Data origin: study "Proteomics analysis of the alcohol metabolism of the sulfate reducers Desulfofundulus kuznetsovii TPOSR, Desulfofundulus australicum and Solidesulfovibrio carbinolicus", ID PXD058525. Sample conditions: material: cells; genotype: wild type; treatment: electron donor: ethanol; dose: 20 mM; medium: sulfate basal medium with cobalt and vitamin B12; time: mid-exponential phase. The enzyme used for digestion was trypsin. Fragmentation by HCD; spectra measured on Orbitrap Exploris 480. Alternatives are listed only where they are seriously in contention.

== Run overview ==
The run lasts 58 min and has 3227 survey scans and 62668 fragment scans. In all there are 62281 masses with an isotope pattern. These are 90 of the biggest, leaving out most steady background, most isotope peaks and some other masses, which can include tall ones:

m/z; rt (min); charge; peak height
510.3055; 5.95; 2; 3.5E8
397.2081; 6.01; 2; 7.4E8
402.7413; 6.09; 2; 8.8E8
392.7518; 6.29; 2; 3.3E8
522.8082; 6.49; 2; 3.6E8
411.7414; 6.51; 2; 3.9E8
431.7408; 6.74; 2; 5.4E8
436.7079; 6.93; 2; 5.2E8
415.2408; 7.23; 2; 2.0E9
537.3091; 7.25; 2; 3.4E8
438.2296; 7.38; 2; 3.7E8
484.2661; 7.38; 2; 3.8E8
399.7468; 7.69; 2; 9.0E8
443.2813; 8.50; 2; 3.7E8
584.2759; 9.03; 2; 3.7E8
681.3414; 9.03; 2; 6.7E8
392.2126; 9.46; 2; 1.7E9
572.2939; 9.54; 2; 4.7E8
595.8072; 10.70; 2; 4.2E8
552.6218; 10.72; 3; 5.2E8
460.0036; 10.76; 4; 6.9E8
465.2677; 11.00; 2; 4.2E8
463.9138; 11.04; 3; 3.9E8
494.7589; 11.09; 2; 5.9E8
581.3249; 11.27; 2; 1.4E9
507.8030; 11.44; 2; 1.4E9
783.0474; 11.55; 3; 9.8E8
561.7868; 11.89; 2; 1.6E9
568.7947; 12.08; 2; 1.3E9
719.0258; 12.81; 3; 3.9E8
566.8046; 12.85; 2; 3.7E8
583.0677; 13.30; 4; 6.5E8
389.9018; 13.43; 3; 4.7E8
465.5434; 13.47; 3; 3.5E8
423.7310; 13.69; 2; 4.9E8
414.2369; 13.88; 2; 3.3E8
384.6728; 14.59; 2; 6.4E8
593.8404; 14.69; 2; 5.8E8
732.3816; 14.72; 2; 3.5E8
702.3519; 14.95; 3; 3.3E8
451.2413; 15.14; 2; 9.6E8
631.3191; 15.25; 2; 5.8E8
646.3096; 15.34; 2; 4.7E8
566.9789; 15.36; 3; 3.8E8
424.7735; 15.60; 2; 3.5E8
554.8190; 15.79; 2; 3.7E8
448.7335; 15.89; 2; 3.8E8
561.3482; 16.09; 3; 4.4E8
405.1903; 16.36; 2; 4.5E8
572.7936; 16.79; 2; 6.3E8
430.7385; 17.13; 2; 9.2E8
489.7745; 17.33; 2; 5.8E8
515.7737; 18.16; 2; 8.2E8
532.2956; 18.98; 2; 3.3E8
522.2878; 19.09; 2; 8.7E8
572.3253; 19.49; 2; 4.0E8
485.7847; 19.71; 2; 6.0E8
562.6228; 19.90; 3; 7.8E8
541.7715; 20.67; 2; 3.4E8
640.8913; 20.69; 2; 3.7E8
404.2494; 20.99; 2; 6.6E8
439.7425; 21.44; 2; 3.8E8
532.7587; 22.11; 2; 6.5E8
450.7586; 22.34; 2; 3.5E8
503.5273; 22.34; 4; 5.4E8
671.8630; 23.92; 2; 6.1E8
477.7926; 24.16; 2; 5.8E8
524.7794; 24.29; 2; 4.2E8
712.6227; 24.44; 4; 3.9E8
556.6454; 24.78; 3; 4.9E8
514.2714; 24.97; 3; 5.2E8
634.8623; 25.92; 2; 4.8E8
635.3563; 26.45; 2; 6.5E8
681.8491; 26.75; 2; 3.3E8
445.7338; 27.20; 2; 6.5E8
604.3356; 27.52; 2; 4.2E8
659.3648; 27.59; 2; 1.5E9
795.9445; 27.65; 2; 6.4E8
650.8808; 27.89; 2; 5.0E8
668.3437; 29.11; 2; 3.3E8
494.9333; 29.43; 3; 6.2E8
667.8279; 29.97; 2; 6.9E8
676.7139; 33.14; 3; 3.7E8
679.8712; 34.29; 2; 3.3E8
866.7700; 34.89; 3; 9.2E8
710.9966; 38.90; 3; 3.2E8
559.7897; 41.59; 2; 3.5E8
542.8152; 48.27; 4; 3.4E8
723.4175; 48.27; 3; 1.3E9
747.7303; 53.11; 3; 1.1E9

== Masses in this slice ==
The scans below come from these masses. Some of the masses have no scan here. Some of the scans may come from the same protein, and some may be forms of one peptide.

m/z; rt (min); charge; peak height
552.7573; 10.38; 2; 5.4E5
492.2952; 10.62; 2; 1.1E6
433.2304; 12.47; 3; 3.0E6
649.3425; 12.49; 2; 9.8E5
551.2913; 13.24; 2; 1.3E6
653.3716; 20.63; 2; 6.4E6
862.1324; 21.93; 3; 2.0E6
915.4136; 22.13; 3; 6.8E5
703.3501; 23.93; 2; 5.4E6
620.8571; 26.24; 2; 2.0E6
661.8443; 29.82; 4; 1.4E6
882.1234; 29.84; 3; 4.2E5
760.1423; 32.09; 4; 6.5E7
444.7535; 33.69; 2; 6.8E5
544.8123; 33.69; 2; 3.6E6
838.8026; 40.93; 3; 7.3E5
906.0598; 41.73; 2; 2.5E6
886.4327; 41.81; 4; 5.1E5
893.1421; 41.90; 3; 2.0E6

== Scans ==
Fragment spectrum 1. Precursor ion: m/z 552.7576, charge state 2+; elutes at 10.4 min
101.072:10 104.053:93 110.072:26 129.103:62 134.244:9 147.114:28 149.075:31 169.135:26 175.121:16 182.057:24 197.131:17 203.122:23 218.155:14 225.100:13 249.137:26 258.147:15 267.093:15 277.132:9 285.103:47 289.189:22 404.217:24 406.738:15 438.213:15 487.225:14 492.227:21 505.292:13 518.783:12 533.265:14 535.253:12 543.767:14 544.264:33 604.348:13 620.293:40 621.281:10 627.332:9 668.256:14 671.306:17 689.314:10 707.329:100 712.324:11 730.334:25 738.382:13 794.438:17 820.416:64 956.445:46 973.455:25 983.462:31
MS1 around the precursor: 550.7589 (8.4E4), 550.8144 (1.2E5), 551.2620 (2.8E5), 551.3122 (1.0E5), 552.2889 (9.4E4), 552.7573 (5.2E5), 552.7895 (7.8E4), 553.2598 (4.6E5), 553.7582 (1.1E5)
Potential peptides: {"M(ox)HISSEDAAK": "99%"}
Fragment ions: y7 at 707.329, Imm-M at 104.053, y8 at 820.416, y1-H2O at 129.103, b2 at 285.103, y6 at 620.293, y1 at 147.114, Imm-H at 110.072, y4 at 404.217, y3 at 289.189, b2-H2O at 267.093, y2 at 218.155, y5 at 533.265, y7-H2O at 689.314

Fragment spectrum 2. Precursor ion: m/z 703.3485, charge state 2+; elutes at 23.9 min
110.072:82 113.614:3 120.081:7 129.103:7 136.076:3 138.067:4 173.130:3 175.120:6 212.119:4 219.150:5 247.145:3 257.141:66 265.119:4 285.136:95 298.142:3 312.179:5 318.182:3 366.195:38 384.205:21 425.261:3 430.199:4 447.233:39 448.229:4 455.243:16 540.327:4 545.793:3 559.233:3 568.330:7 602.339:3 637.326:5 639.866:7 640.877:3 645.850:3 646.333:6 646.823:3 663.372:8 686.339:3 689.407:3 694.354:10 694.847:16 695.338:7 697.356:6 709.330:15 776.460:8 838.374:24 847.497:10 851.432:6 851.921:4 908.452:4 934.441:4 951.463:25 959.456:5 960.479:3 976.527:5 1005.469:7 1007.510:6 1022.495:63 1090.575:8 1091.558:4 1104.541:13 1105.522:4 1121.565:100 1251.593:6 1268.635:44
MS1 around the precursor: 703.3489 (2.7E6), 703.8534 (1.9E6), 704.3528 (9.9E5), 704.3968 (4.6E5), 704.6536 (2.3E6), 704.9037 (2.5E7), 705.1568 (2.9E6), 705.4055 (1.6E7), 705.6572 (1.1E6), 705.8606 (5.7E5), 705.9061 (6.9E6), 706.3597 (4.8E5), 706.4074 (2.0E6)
Potential peptides: {"HFVALEFDGTRN": "99%"}
Fragment ions: y10 at 1121.565, b2 at 285.136, Imm-H at 110.072, a2 at 257.141, y9 at 1022.495, y11 at 1268.635, y4 at 447.233, b3-H2O at 366.195, y8 at 951.463, y7 at 838.374, b3 at 384.205, b4 at 455.243, y6 at 709.330, y10-NH3 at 1104.541, Imm-F at 120.081, b5 at 568.330, y9-NH3 at 1005.469, b11(2+) at 637.326, int. FV-CO at 219.150, y8-NH3 at 934.441, int. FV at 247.145, int. FVA at 318.182

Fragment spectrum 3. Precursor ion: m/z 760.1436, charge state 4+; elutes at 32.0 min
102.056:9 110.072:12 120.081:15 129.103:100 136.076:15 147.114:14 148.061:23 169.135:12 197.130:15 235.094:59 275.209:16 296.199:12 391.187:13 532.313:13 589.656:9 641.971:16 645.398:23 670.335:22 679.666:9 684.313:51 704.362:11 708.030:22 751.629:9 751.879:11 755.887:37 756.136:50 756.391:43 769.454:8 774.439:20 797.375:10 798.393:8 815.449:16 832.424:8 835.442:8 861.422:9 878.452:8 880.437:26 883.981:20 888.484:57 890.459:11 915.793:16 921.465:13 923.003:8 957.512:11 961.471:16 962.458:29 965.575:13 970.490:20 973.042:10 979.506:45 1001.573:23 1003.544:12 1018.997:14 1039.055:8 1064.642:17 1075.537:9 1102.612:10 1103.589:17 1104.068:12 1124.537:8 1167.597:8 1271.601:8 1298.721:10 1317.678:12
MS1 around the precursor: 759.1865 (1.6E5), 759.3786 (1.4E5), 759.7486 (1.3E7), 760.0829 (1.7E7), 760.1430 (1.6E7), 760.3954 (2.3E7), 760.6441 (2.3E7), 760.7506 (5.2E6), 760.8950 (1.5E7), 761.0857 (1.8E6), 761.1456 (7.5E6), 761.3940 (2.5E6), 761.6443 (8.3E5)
Potential peptides: no reliable match

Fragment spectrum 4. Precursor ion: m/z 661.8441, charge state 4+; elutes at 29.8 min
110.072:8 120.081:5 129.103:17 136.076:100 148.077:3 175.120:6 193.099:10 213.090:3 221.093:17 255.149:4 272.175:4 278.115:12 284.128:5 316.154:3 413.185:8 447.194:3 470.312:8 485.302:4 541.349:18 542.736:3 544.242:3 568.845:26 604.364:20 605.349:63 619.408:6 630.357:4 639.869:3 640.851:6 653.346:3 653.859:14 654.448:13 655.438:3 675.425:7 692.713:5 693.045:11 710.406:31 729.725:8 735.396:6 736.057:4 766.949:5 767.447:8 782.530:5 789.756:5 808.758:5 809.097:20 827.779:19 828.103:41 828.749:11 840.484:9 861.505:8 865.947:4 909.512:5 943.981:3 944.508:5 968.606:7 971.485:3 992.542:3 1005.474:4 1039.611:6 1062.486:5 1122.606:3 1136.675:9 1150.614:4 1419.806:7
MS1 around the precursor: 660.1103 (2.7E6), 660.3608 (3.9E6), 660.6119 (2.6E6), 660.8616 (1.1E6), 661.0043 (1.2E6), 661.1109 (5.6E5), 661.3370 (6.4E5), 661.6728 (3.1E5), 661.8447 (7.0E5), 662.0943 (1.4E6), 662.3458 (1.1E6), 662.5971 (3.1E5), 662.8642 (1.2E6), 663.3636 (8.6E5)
Potential peptides: {"YGGYQGMAHFLPDAPAGEKLAVVPR": "99%"}
Fragment ions: Imm-Y at 136.076, y14(2+) at 710.406, y11(2+) at 568.845, y12(2+) at 604.364, y5 at 541.349, b2 at 221.093, b3 at 278.115, y20(3+) iso1 at 693.045, a2 at 193.099, y11 at 1136.675, y16(2+) at 840.484, y4 at 470.312, y15(2+) iso1 at 767.447, Imm-H at 110.072, y9 at 968.606, y14 at 1419.806, y21(3+) at 735.396, y1 at 175.120, y15(2+) at 766.949, y7 at 782.530, Imm-F at 120.081, y20(3+) at 692.713, y23(3+) at 808.758, int. PDA at 284.128, y22(3+) at 789.756, y2 at 272.175, y2-NH3 at 255.149, int. PD at 213.090

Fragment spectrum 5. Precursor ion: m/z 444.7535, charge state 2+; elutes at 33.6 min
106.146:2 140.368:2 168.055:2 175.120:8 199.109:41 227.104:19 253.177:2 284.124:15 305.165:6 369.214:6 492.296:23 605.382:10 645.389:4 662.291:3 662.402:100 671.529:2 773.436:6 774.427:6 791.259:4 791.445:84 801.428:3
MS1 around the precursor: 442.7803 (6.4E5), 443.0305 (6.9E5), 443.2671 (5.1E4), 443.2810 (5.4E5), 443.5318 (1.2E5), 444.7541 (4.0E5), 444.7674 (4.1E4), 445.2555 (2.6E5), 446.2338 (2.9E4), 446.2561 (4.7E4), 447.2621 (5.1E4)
Potential peptides: {"PEGLGLFR": "99%"}
Fragment ions: y6 at 662.402, y7 at 791.445, a2 at 199.109, y4 at 492.296, b2 at 227.104, b3 at 284.124, y5 at 605.382, y1 at 175.120, y7-H2O at 773.436, y2-NH3 at 305.165

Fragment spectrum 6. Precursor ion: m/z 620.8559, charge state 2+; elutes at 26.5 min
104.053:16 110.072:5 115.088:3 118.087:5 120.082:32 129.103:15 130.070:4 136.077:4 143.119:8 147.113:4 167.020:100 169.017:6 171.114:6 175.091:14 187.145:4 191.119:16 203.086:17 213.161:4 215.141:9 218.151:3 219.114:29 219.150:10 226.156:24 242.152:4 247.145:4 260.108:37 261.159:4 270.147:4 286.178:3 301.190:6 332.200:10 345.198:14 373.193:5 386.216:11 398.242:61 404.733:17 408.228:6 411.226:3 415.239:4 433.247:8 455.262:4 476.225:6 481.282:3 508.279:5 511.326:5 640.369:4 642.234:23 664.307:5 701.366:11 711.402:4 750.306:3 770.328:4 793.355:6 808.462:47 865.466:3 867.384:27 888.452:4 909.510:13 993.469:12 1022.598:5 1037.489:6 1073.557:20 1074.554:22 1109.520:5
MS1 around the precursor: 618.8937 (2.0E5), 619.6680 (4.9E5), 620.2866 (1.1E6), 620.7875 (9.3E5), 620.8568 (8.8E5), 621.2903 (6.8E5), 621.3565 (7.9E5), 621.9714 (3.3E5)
Potential peptides: {"FALTPAELPPGK": "99%"}
Fragment ions: y4 at 398.242, y8 at 808.462, Imm-F at 120.082, b2 at 219.114, y8(2+) at 404.733, a2 at 191.119, y1-H2O at 129.103, y9 at 909.510, b3 at 332.200, b4 at 433.247, y3 at 301.190, int. PAELP at 508.279, y10 at 1022.598, y5 at 511.326, int. TPA at 270.147, y1 at 147.113, y6 at 640.369, b4-H2O at 415.239, y7 at 711.402, y9(2+) at 455.262, int. ALT at 286.178, int. PAEL at 411.226
Likely also present: VFSIEYDPNR (2+, m/z 620.31): b2 at 247.145, y3 at 386.216, y5 at 664.307, y6 at 793.355, y8 at 993.469

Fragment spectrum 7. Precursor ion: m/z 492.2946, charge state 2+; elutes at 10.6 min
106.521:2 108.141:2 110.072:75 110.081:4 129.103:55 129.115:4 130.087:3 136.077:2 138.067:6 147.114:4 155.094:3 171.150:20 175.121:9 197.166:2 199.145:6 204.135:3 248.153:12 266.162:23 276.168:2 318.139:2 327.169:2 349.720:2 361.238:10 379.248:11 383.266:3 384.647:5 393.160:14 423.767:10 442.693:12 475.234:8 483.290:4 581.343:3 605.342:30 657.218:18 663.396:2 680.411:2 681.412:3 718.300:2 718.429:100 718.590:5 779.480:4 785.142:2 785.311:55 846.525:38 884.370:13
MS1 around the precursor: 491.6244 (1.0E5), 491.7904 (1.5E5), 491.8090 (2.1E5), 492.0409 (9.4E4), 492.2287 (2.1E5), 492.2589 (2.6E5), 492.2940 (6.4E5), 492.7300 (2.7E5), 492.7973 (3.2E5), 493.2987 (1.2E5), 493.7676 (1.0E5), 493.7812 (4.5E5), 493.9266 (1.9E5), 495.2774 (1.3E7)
Potential peptides: {"HKLLPYGR": "95%"}
Fragment ions: y6 at 718.429, Imm-H at 110.072, y7 at 846.525, y5 at 605.342, b2 at 266.162, b2-H2O at 248.153, b3 at 379.248, b3-H2O at 361.238, y7(2+) at 423.767, y1 at 175.121, y4-NH3 at 475.234, prec-H2O(2+) at 483.290, Imm-R at 129.115, Imm-Y at 136.077

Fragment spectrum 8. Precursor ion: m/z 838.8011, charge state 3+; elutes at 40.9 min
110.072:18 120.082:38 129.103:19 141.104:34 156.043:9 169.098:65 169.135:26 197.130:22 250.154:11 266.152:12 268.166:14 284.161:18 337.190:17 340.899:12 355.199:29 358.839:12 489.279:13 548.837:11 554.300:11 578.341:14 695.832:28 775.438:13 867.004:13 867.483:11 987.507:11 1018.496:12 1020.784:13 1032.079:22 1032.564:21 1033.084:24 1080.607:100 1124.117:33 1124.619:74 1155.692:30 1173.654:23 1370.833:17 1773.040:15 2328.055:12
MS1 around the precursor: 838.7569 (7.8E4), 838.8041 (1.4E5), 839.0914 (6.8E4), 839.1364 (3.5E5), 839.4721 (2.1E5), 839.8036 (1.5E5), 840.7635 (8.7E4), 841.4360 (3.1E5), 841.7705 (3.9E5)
Potential peptides: {"APVSPPAYPHQLTPELLTLWGVK": "90%"}
Fragment ions: y19(2+) at 1080.607, y20(2+) iso1 at 1124.619, b2 at 169.098, a2 at 141.104, y20(2+) at 1124.117, y10 at 1155.692, b4 at 355.199, int. PV-CO at 169.135, y21(2+) at 1173.654, y18(2+) at 1032.079, int. PV at 197.130, y1-H2O at 129.103, int. PVS at 284.161, Imm-H at 110.072, b4-H2O at 337.190, y10(2+) at 578.341, b3 at 268.166, y4 at 489.279, int. PPA at 266.152, b3-H2O at 250.154

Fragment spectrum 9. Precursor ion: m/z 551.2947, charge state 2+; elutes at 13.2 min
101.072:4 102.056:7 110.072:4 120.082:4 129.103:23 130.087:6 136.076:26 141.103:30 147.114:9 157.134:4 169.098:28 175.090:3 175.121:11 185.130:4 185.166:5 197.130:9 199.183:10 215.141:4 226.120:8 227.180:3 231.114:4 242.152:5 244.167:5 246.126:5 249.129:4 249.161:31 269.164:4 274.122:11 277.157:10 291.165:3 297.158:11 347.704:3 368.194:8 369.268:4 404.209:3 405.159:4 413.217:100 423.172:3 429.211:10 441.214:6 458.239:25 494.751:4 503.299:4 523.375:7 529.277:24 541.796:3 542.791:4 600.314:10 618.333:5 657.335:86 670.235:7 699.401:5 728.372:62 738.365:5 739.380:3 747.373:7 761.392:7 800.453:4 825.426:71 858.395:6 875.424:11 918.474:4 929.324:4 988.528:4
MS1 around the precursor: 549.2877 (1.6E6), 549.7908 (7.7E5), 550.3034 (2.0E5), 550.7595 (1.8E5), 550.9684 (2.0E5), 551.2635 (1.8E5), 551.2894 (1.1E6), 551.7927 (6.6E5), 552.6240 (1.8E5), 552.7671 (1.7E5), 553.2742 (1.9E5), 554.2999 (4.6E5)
Potential peptides: {"LYPAGAAPGER": "90%"}
Fragment ions: y9(2+) at 413.217, y7 at 657.335, y9 at 825.426, y8 at 728.372, a2 at 249.161, int. PA-CO at 141.103, int. PA at 169.098, Imm-Y at 136.076, y4 at 458.239, y5 at 529.277, y1 at 175.121, int. PAGA at 297.158, y6 at 600.314, b2 at 277.157, int. PAGAA at 368.194, int. PAG at 226.120, Imm-E at 102.056, y4-NH3 at 441.214, y10(2+) at 494.751, y9-H2O(2+) at 404.209

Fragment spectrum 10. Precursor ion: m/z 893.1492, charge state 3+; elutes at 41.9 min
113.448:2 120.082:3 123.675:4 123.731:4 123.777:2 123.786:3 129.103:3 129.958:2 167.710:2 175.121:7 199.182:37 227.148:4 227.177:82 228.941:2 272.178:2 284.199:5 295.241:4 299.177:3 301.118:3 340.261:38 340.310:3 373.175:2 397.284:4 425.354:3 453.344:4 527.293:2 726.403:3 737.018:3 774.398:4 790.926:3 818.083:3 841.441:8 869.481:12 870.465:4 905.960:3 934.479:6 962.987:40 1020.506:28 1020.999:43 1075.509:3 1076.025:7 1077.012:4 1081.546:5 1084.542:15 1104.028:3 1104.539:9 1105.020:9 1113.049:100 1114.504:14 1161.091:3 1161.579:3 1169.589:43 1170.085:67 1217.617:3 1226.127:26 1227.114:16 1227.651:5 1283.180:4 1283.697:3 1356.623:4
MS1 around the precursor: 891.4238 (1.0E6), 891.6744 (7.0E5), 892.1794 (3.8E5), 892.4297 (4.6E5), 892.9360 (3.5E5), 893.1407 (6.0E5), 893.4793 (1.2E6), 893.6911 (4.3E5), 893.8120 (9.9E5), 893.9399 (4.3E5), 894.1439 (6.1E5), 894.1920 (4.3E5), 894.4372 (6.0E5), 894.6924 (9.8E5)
Potential peptides: {"ILLLGQDGGETETLRPDYVFWVR": "90%"}
Fragment ions: y19(2+) at 1113.049, b2 at 227.177, y20(2+) iso1 at 1170.085, y17(2+) iso1 at 1020.999, y20(2+) at 1169.589, y16(2+) at 962.987, b3 at 340.261, a2 at 199.182, y17(2+) at 1020.506, y21(2+) at 1226.127, y18(2+) at 1084.542, y6 at 869.481, y19-NH3(2+) at 1104.539, y13(2+) at 841.441, y18-NH3(2+) at 1076.025, y1 at 175.121, y15(2+) at 934.479, int. LLG at 284.199, y8 at 1081.546, b4 at 453.344, int. LLLG at 397.284, y11(2+) at 726.403, y14(2+) at 905.960, y21-NH3(2+) at 1217.617, Imm-F at 120.082, y19-H2O(2+) at 1104.028, a4 at 425.354, y12(2+) at 790.926, y20-NH3(2+) at 1161.091, y18-H2O(2+) at 1075.509, int. GQD at 301.118

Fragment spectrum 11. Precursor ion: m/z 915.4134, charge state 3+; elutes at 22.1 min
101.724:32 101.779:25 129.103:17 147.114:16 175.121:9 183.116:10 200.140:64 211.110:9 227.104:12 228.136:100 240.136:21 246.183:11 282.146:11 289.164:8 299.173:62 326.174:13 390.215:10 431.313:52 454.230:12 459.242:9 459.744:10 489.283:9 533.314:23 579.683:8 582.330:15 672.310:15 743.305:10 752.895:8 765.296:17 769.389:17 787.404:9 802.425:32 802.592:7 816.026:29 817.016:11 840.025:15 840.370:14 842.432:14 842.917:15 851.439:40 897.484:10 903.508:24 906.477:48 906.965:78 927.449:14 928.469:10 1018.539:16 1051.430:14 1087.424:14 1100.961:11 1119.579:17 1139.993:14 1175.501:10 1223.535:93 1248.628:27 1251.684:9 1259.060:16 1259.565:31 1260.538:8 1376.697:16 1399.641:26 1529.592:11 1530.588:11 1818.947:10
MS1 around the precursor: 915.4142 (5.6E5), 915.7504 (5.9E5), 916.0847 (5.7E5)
Potential peptides: no peptide assigned

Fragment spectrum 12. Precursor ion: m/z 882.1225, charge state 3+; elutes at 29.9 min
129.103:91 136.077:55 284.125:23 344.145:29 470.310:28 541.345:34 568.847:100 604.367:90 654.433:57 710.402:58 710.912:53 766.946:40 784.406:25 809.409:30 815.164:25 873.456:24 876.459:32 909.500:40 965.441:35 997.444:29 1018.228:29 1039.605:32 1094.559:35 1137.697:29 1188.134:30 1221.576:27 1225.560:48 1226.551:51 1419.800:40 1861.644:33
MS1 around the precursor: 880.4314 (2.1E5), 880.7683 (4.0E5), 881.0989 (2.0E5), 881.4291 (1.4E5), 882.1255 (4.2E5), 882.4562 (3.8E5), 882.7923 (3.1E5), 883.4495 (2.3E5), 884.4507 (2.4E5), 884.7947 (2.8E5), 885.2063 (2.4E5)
Same neutral mass as scan 4, in a different charge state and at about the same time. The peaks in common include that scan's y4, y5, y11(2+), y12(2+), y14, y14(2+) and y15(2+).
Potential peptides: {"YGGYQGMAHFLPDAPAGEKLAVVPR": "90%"}
Fragment ions: y11(2+) at 568.847, y12(2+) at 604.367, y14(2+) at 710.402, y6 at 654.433, Imm-Y at 136.077, b11 at 1225.560, y14 at 1419.800, y15(2+) at 766.946, y5 at 541.345, y4 at 470.310, int. PDA at 284.125

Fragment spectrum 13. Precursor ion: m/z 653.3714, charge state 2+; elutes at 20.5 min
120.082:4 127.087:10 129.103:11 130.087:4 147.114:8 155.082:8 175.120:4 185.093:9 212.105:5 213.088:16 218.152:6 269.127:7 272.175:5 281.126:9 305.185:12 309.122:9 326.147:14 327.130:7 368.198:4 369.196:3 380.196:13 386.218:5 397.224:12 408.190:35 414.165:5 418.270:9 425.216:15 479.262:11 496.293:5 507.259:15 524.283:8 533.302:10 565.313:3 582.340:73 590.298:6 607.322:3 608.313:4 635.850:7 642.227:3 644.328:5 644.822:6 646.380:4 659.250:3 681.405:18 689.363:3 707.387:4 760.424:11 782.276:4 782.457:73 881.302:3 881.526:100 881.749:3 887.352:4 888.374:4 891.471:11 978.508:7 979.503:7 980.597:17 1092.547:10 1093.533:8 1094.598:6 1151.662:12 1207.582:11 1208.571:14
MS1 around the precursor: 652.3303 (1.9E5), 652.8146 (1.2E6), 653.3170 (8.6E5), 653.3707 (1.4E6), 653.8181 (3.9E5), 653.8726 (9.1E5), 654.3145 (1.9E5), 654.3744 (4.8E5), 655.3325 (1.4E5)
Potential peptides: {"GPGNVVTVPVGPGR": "99%"}
Fragment ions: y9 at 881.526, y8 at 782.457, y6 at 582.340, b5-NH3 at 408.190, y7 at 681.405, y10 at 980.597, b5 at 425.216, b6-NH3 at 507.259, b4 at 326.147, a5 at 397.224, y12 at 1151.662, a2 at 127.087, b4-NH3 at 309.122, b6 at 524.283, b2 at 155.082, int. PGN at 269.127, y4 at 386.218, b3 at 212.105, a6 at 496.293, y1 at 175.120, b7-NH3 at 608.313, int. PGNV at 368.198, y4-NH3 at 369.196, b7-H2O at 607.322, y6-NH3 at 565.313

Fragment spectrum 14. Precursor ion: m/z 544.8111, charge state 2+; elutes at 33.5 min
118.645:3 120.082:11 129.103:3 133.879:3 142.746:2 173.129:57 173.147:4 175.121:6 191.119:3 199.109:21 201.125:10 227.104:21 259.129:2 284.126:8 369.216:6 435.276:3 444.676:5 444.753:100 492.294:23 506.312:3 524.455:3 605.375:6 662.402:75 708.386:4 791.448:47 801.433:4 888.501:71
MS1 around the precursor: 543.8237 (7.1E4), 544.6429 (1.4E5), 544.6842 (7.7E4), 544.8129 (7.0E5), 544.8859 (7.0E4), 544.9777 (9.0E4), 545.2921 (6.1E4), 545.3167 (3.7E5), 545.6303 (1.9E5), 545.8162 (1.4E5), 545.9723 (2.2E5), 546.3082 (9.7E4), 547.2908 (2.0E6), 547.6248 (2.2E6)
Against scan 5, the neutral mass is about 200.12 Da heavier. The two peak together, so the shorter may have broken off the longer in the ion source. Recurring here: that scan's y1, y4, y5, y6 and y7.
Potential peptides: {"SLPEGLGLFR": "99%"}
Fragment ions: y8(2+) at 444.753, y6 at 662.402, y8 at 888.501, a2 at 173.129, y7 at 791.448, y4 at 492.294, int. PE at 227.104, int. PE-CO at 199.109, Imm-F at 120.082, b2 at 201.125, int. PEG at 284.126, y5 at 605.375, y1 at 175.121, y3 at 435.276

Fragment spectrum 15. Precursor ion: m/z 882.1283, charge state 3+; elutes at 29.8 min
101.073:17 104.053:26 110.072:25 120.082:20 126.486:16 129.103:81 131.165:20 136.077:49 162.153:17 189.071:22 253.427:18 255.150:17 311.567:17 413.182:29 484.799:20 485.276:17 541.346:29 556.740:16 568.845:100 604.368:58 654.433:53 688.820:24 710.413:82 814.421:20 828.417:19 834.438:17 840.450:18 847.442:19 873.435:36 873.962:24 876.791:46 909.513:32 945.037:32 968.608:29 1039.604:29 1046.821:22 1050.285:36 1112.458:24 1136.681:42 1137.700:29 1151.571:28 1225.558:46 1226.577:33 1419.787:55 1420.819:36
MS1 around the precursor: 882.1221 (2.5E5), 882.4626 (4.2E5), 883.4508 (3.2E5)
The same neutral mass as scan 4, at another charge and at about the same time. Shared peaks include scan 4's y5, y9, y11, y11(2+), y12(2+), y14 and y14(2+).
Potential peptides: {"YGGYQGMAHFLPDAPAGEKLAVVPR": "90%"}
Fragment ions: y11(2+) at 568.845, y14(2+) at 710.413, y12(2+) at 604.368, y14 at 1419.787, y6 at 654.433, Imm-Y at 136.077, b11 at 1225.558, y11 at 1136.681, y5 at 541.346, y9 at 968.608, Imm-M at 104.053, Imm-H at 110.072, b10 at 1112.458, int. GM at 189.071, Imm-F at 120.082, y9(2+) at 484.799, y2-NH3 at 255.150, Imm-Q at 101.073, b10(2+) at 556.740

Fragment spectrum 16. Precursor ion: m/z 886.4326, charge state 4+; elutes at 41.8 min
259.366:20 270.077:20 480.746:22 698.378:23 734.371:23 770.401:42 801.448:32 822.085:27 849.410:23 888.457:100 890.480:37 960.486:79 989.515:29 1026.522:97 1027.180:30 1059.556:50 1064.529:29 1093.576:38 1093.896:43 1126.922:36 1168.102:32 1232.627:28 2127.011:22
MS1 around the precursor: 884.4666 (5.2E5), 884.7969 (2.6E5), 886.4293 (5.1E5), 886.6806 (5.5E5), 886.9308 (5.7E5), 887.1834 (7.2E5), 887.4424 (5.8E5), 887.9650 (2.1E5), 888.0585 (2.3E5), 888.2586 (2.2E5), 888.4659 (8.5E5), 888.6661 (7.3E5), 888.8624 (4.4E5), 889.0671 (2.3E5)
Potential peptides: none found

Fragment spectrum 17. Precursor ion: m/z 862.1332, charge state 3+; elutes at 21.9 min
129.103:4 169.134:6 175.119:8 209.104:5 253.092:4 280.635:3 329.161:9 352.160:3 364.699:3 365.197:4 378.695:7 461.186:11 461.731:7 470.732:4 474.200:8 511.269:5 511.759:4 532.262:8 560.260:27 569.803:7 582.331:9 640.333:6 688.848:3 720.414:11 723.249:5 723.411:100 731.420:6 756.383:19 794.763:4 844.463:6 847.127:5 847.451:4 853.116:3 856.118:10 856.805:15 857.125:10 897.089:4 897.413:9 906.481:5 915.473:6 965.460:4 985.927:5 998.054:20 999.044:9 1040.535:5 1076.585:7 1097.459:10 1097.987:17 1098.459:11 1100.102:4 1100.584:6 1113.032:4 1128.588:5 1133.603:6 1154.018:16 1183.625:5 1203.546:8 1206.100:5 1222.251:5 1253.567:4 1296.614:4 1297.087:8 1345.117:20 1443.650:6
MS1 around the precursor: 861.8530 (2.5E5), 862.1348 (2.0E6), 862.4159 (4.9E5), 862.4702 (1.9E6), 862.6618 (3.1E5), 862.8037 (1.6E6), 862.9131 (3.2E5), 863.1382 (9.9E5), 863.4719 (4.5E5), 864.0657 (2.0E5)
Potential peptides: {"AMVDGVPARPERGPGNVVTVPVGPGR": "80%"}
Fragment ions: y20-NH3(2+) at 998.054, prec-H2O(3+) at 856.118, y6 at 582.331, b5 at 474.200, y1 at 175.119, y15(2+) at 731.420, b12(2+) at 640.333, y17(2+) at 844.463, y23-NH3(2+) at 1133.603, b23(2+) at 1128.588, b22(2+) at 1100.102

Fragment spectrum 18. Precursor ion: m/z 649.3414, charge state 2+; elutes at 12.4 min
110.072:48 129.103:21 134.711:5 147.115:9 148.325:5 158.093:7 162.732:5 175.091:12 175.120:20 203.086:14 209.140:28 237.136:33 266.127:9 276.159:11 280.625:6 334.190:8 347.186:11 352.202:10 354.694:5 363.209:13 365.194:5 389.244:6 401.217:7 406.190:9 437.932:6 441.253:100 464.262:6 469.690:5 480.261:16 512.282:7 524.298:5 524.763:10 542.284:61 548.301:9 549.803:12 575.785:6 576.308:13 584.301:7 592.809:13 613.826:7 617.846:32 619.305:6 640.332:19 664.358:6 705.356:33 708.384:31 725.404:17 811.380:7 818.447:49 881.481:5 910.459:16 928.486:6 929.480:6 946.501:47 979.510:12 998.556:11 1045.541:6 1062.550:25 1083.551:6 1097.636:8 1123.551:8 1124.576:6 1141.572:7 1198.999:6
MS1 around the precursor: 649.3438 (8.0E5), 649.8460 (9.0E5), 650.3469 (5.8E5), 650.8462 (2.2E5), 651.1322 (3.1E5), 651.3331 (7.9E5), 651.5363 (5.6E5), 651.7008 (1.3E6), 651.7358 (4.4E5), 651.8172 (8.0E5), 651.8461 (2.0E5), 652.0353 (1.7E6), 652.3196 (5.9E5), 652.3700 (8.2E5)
Potential peptides: {"AMVDGVPARPER": "98%"}
Fragment ions: y8(2+) at 441.253, y6-NH3 at 708.384, y1 at 175.120, prec-H2O(2+) at 640.332, y6 at 725.404, b2 at 203.086, y6(2+) at 363.209, y9-NH3 at 979.510, a2 at 175.091, y10(2+) at 548.301, b11 at 1123.551, y11(2+) at 613.826, y1-NH3 at 158.093, y3 at 401.217, y6-NH3(2+) at 354.694

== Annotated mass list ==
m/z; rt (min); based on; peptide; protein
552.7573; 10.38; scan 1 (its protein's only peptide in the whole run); M(ox)HISSEDAAK; gatC (rests on one peptide)
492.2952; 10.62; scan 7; HKLLPYGR; Glycosyltransferase RgtA/B/C/D-like domain-containing protein (A0A4P6HT11)
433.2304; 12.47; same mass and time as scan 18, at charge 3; AMVDGVPARPER; Glycosyltransferase RgtA/B/C/D-like domain-containing protein (A0A4P6HT11)
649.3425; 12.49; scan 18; AMVDGVPARPER; Glycosyltransferase RgtA/B/C/D-like domain-containing protein (A0A4P6HT11)
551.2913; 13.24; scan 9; LYPAGAAPGER; Glycosyltransferase RgtA/B/C/D-like domain-containing protein (A0A4P6HT11)
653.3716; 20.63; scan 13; GPGNVVTVPVGPGR; Glycosyltransferase RgtA/B/C/D-like domain-containing protein (A0A4P6HT11)
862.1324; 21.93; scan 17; AMVDGVPARPERGPGNVVTVPVGPGR (uncertain); Glycosyltransferase RgtA/B/C/D-like domain-containing protein (A0A4P6HT11), if the peptide is right
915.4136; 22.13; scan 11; unlabelled; -
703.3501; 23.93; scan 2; HFVALEFDGTRN; Glycosyltransferase RgtA/B/C/D-like domain-containing protein (A0A4P6HT11)
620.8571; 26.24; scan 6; FALTPAELPPGK; Glycosyltransferase RgtA/B/C/D-like domain-containing protein (A0A4P6HT11)
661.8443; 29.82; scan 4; YGGYQGMAHFLPDAPAGEKLAVVPR; Glycosyltransferase RgtA/B/C/D-like domain-containing protein (A0A4P6HT11)
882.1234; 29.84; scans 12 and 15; YGGYQGMAHFLPDAPAGEKLAVVPR; Glycosyltransferase RgtA/B/C/D-like domain-containing protein (A0A4P6HT11)
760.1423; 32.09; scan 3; unlabelled; -
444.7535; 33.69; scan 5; PEGLGLFR; Glycosyltransferase RgtA/B/C/D-like domain-containing protein (A0A4P6HT11)
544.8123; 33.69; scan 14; SLPEGLGLFR; Glycosyltransferase RgtA/B/C/D-like domain-containing protein (A0A4P6HT11)
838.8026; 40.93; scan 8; APVSPPAYPHQLTPELLTLWGVK; Glycosyltransferase RgtA/B/C/D-like domain-containing protein (A0A4P6HT11)
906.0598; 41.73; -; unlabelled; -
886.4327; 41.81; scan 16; unlabelled; -
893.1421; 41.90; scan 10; ILLLGQDGGETETLRPDYVFWVR; Glycosyltransferase RgtA/B/C/D-like domain-containing protein (A0A4P6HT11)

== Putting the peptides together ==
- Scans 2, 4, 5, 6, 7, 8, 9, 10, 12, 13, 14, 15 and 18: 11 peptides of Glycosyltransferase RgtA/B/C/D-like domain-containing protein (C3Y92_19470, A0A4P6HT11, Solidesulfovibrio carbinolicus). These scans cover residues 474-496, 607-629, 649-695, 703-721 and 832-869 of its 869 residues. Scan 17 may belong here too.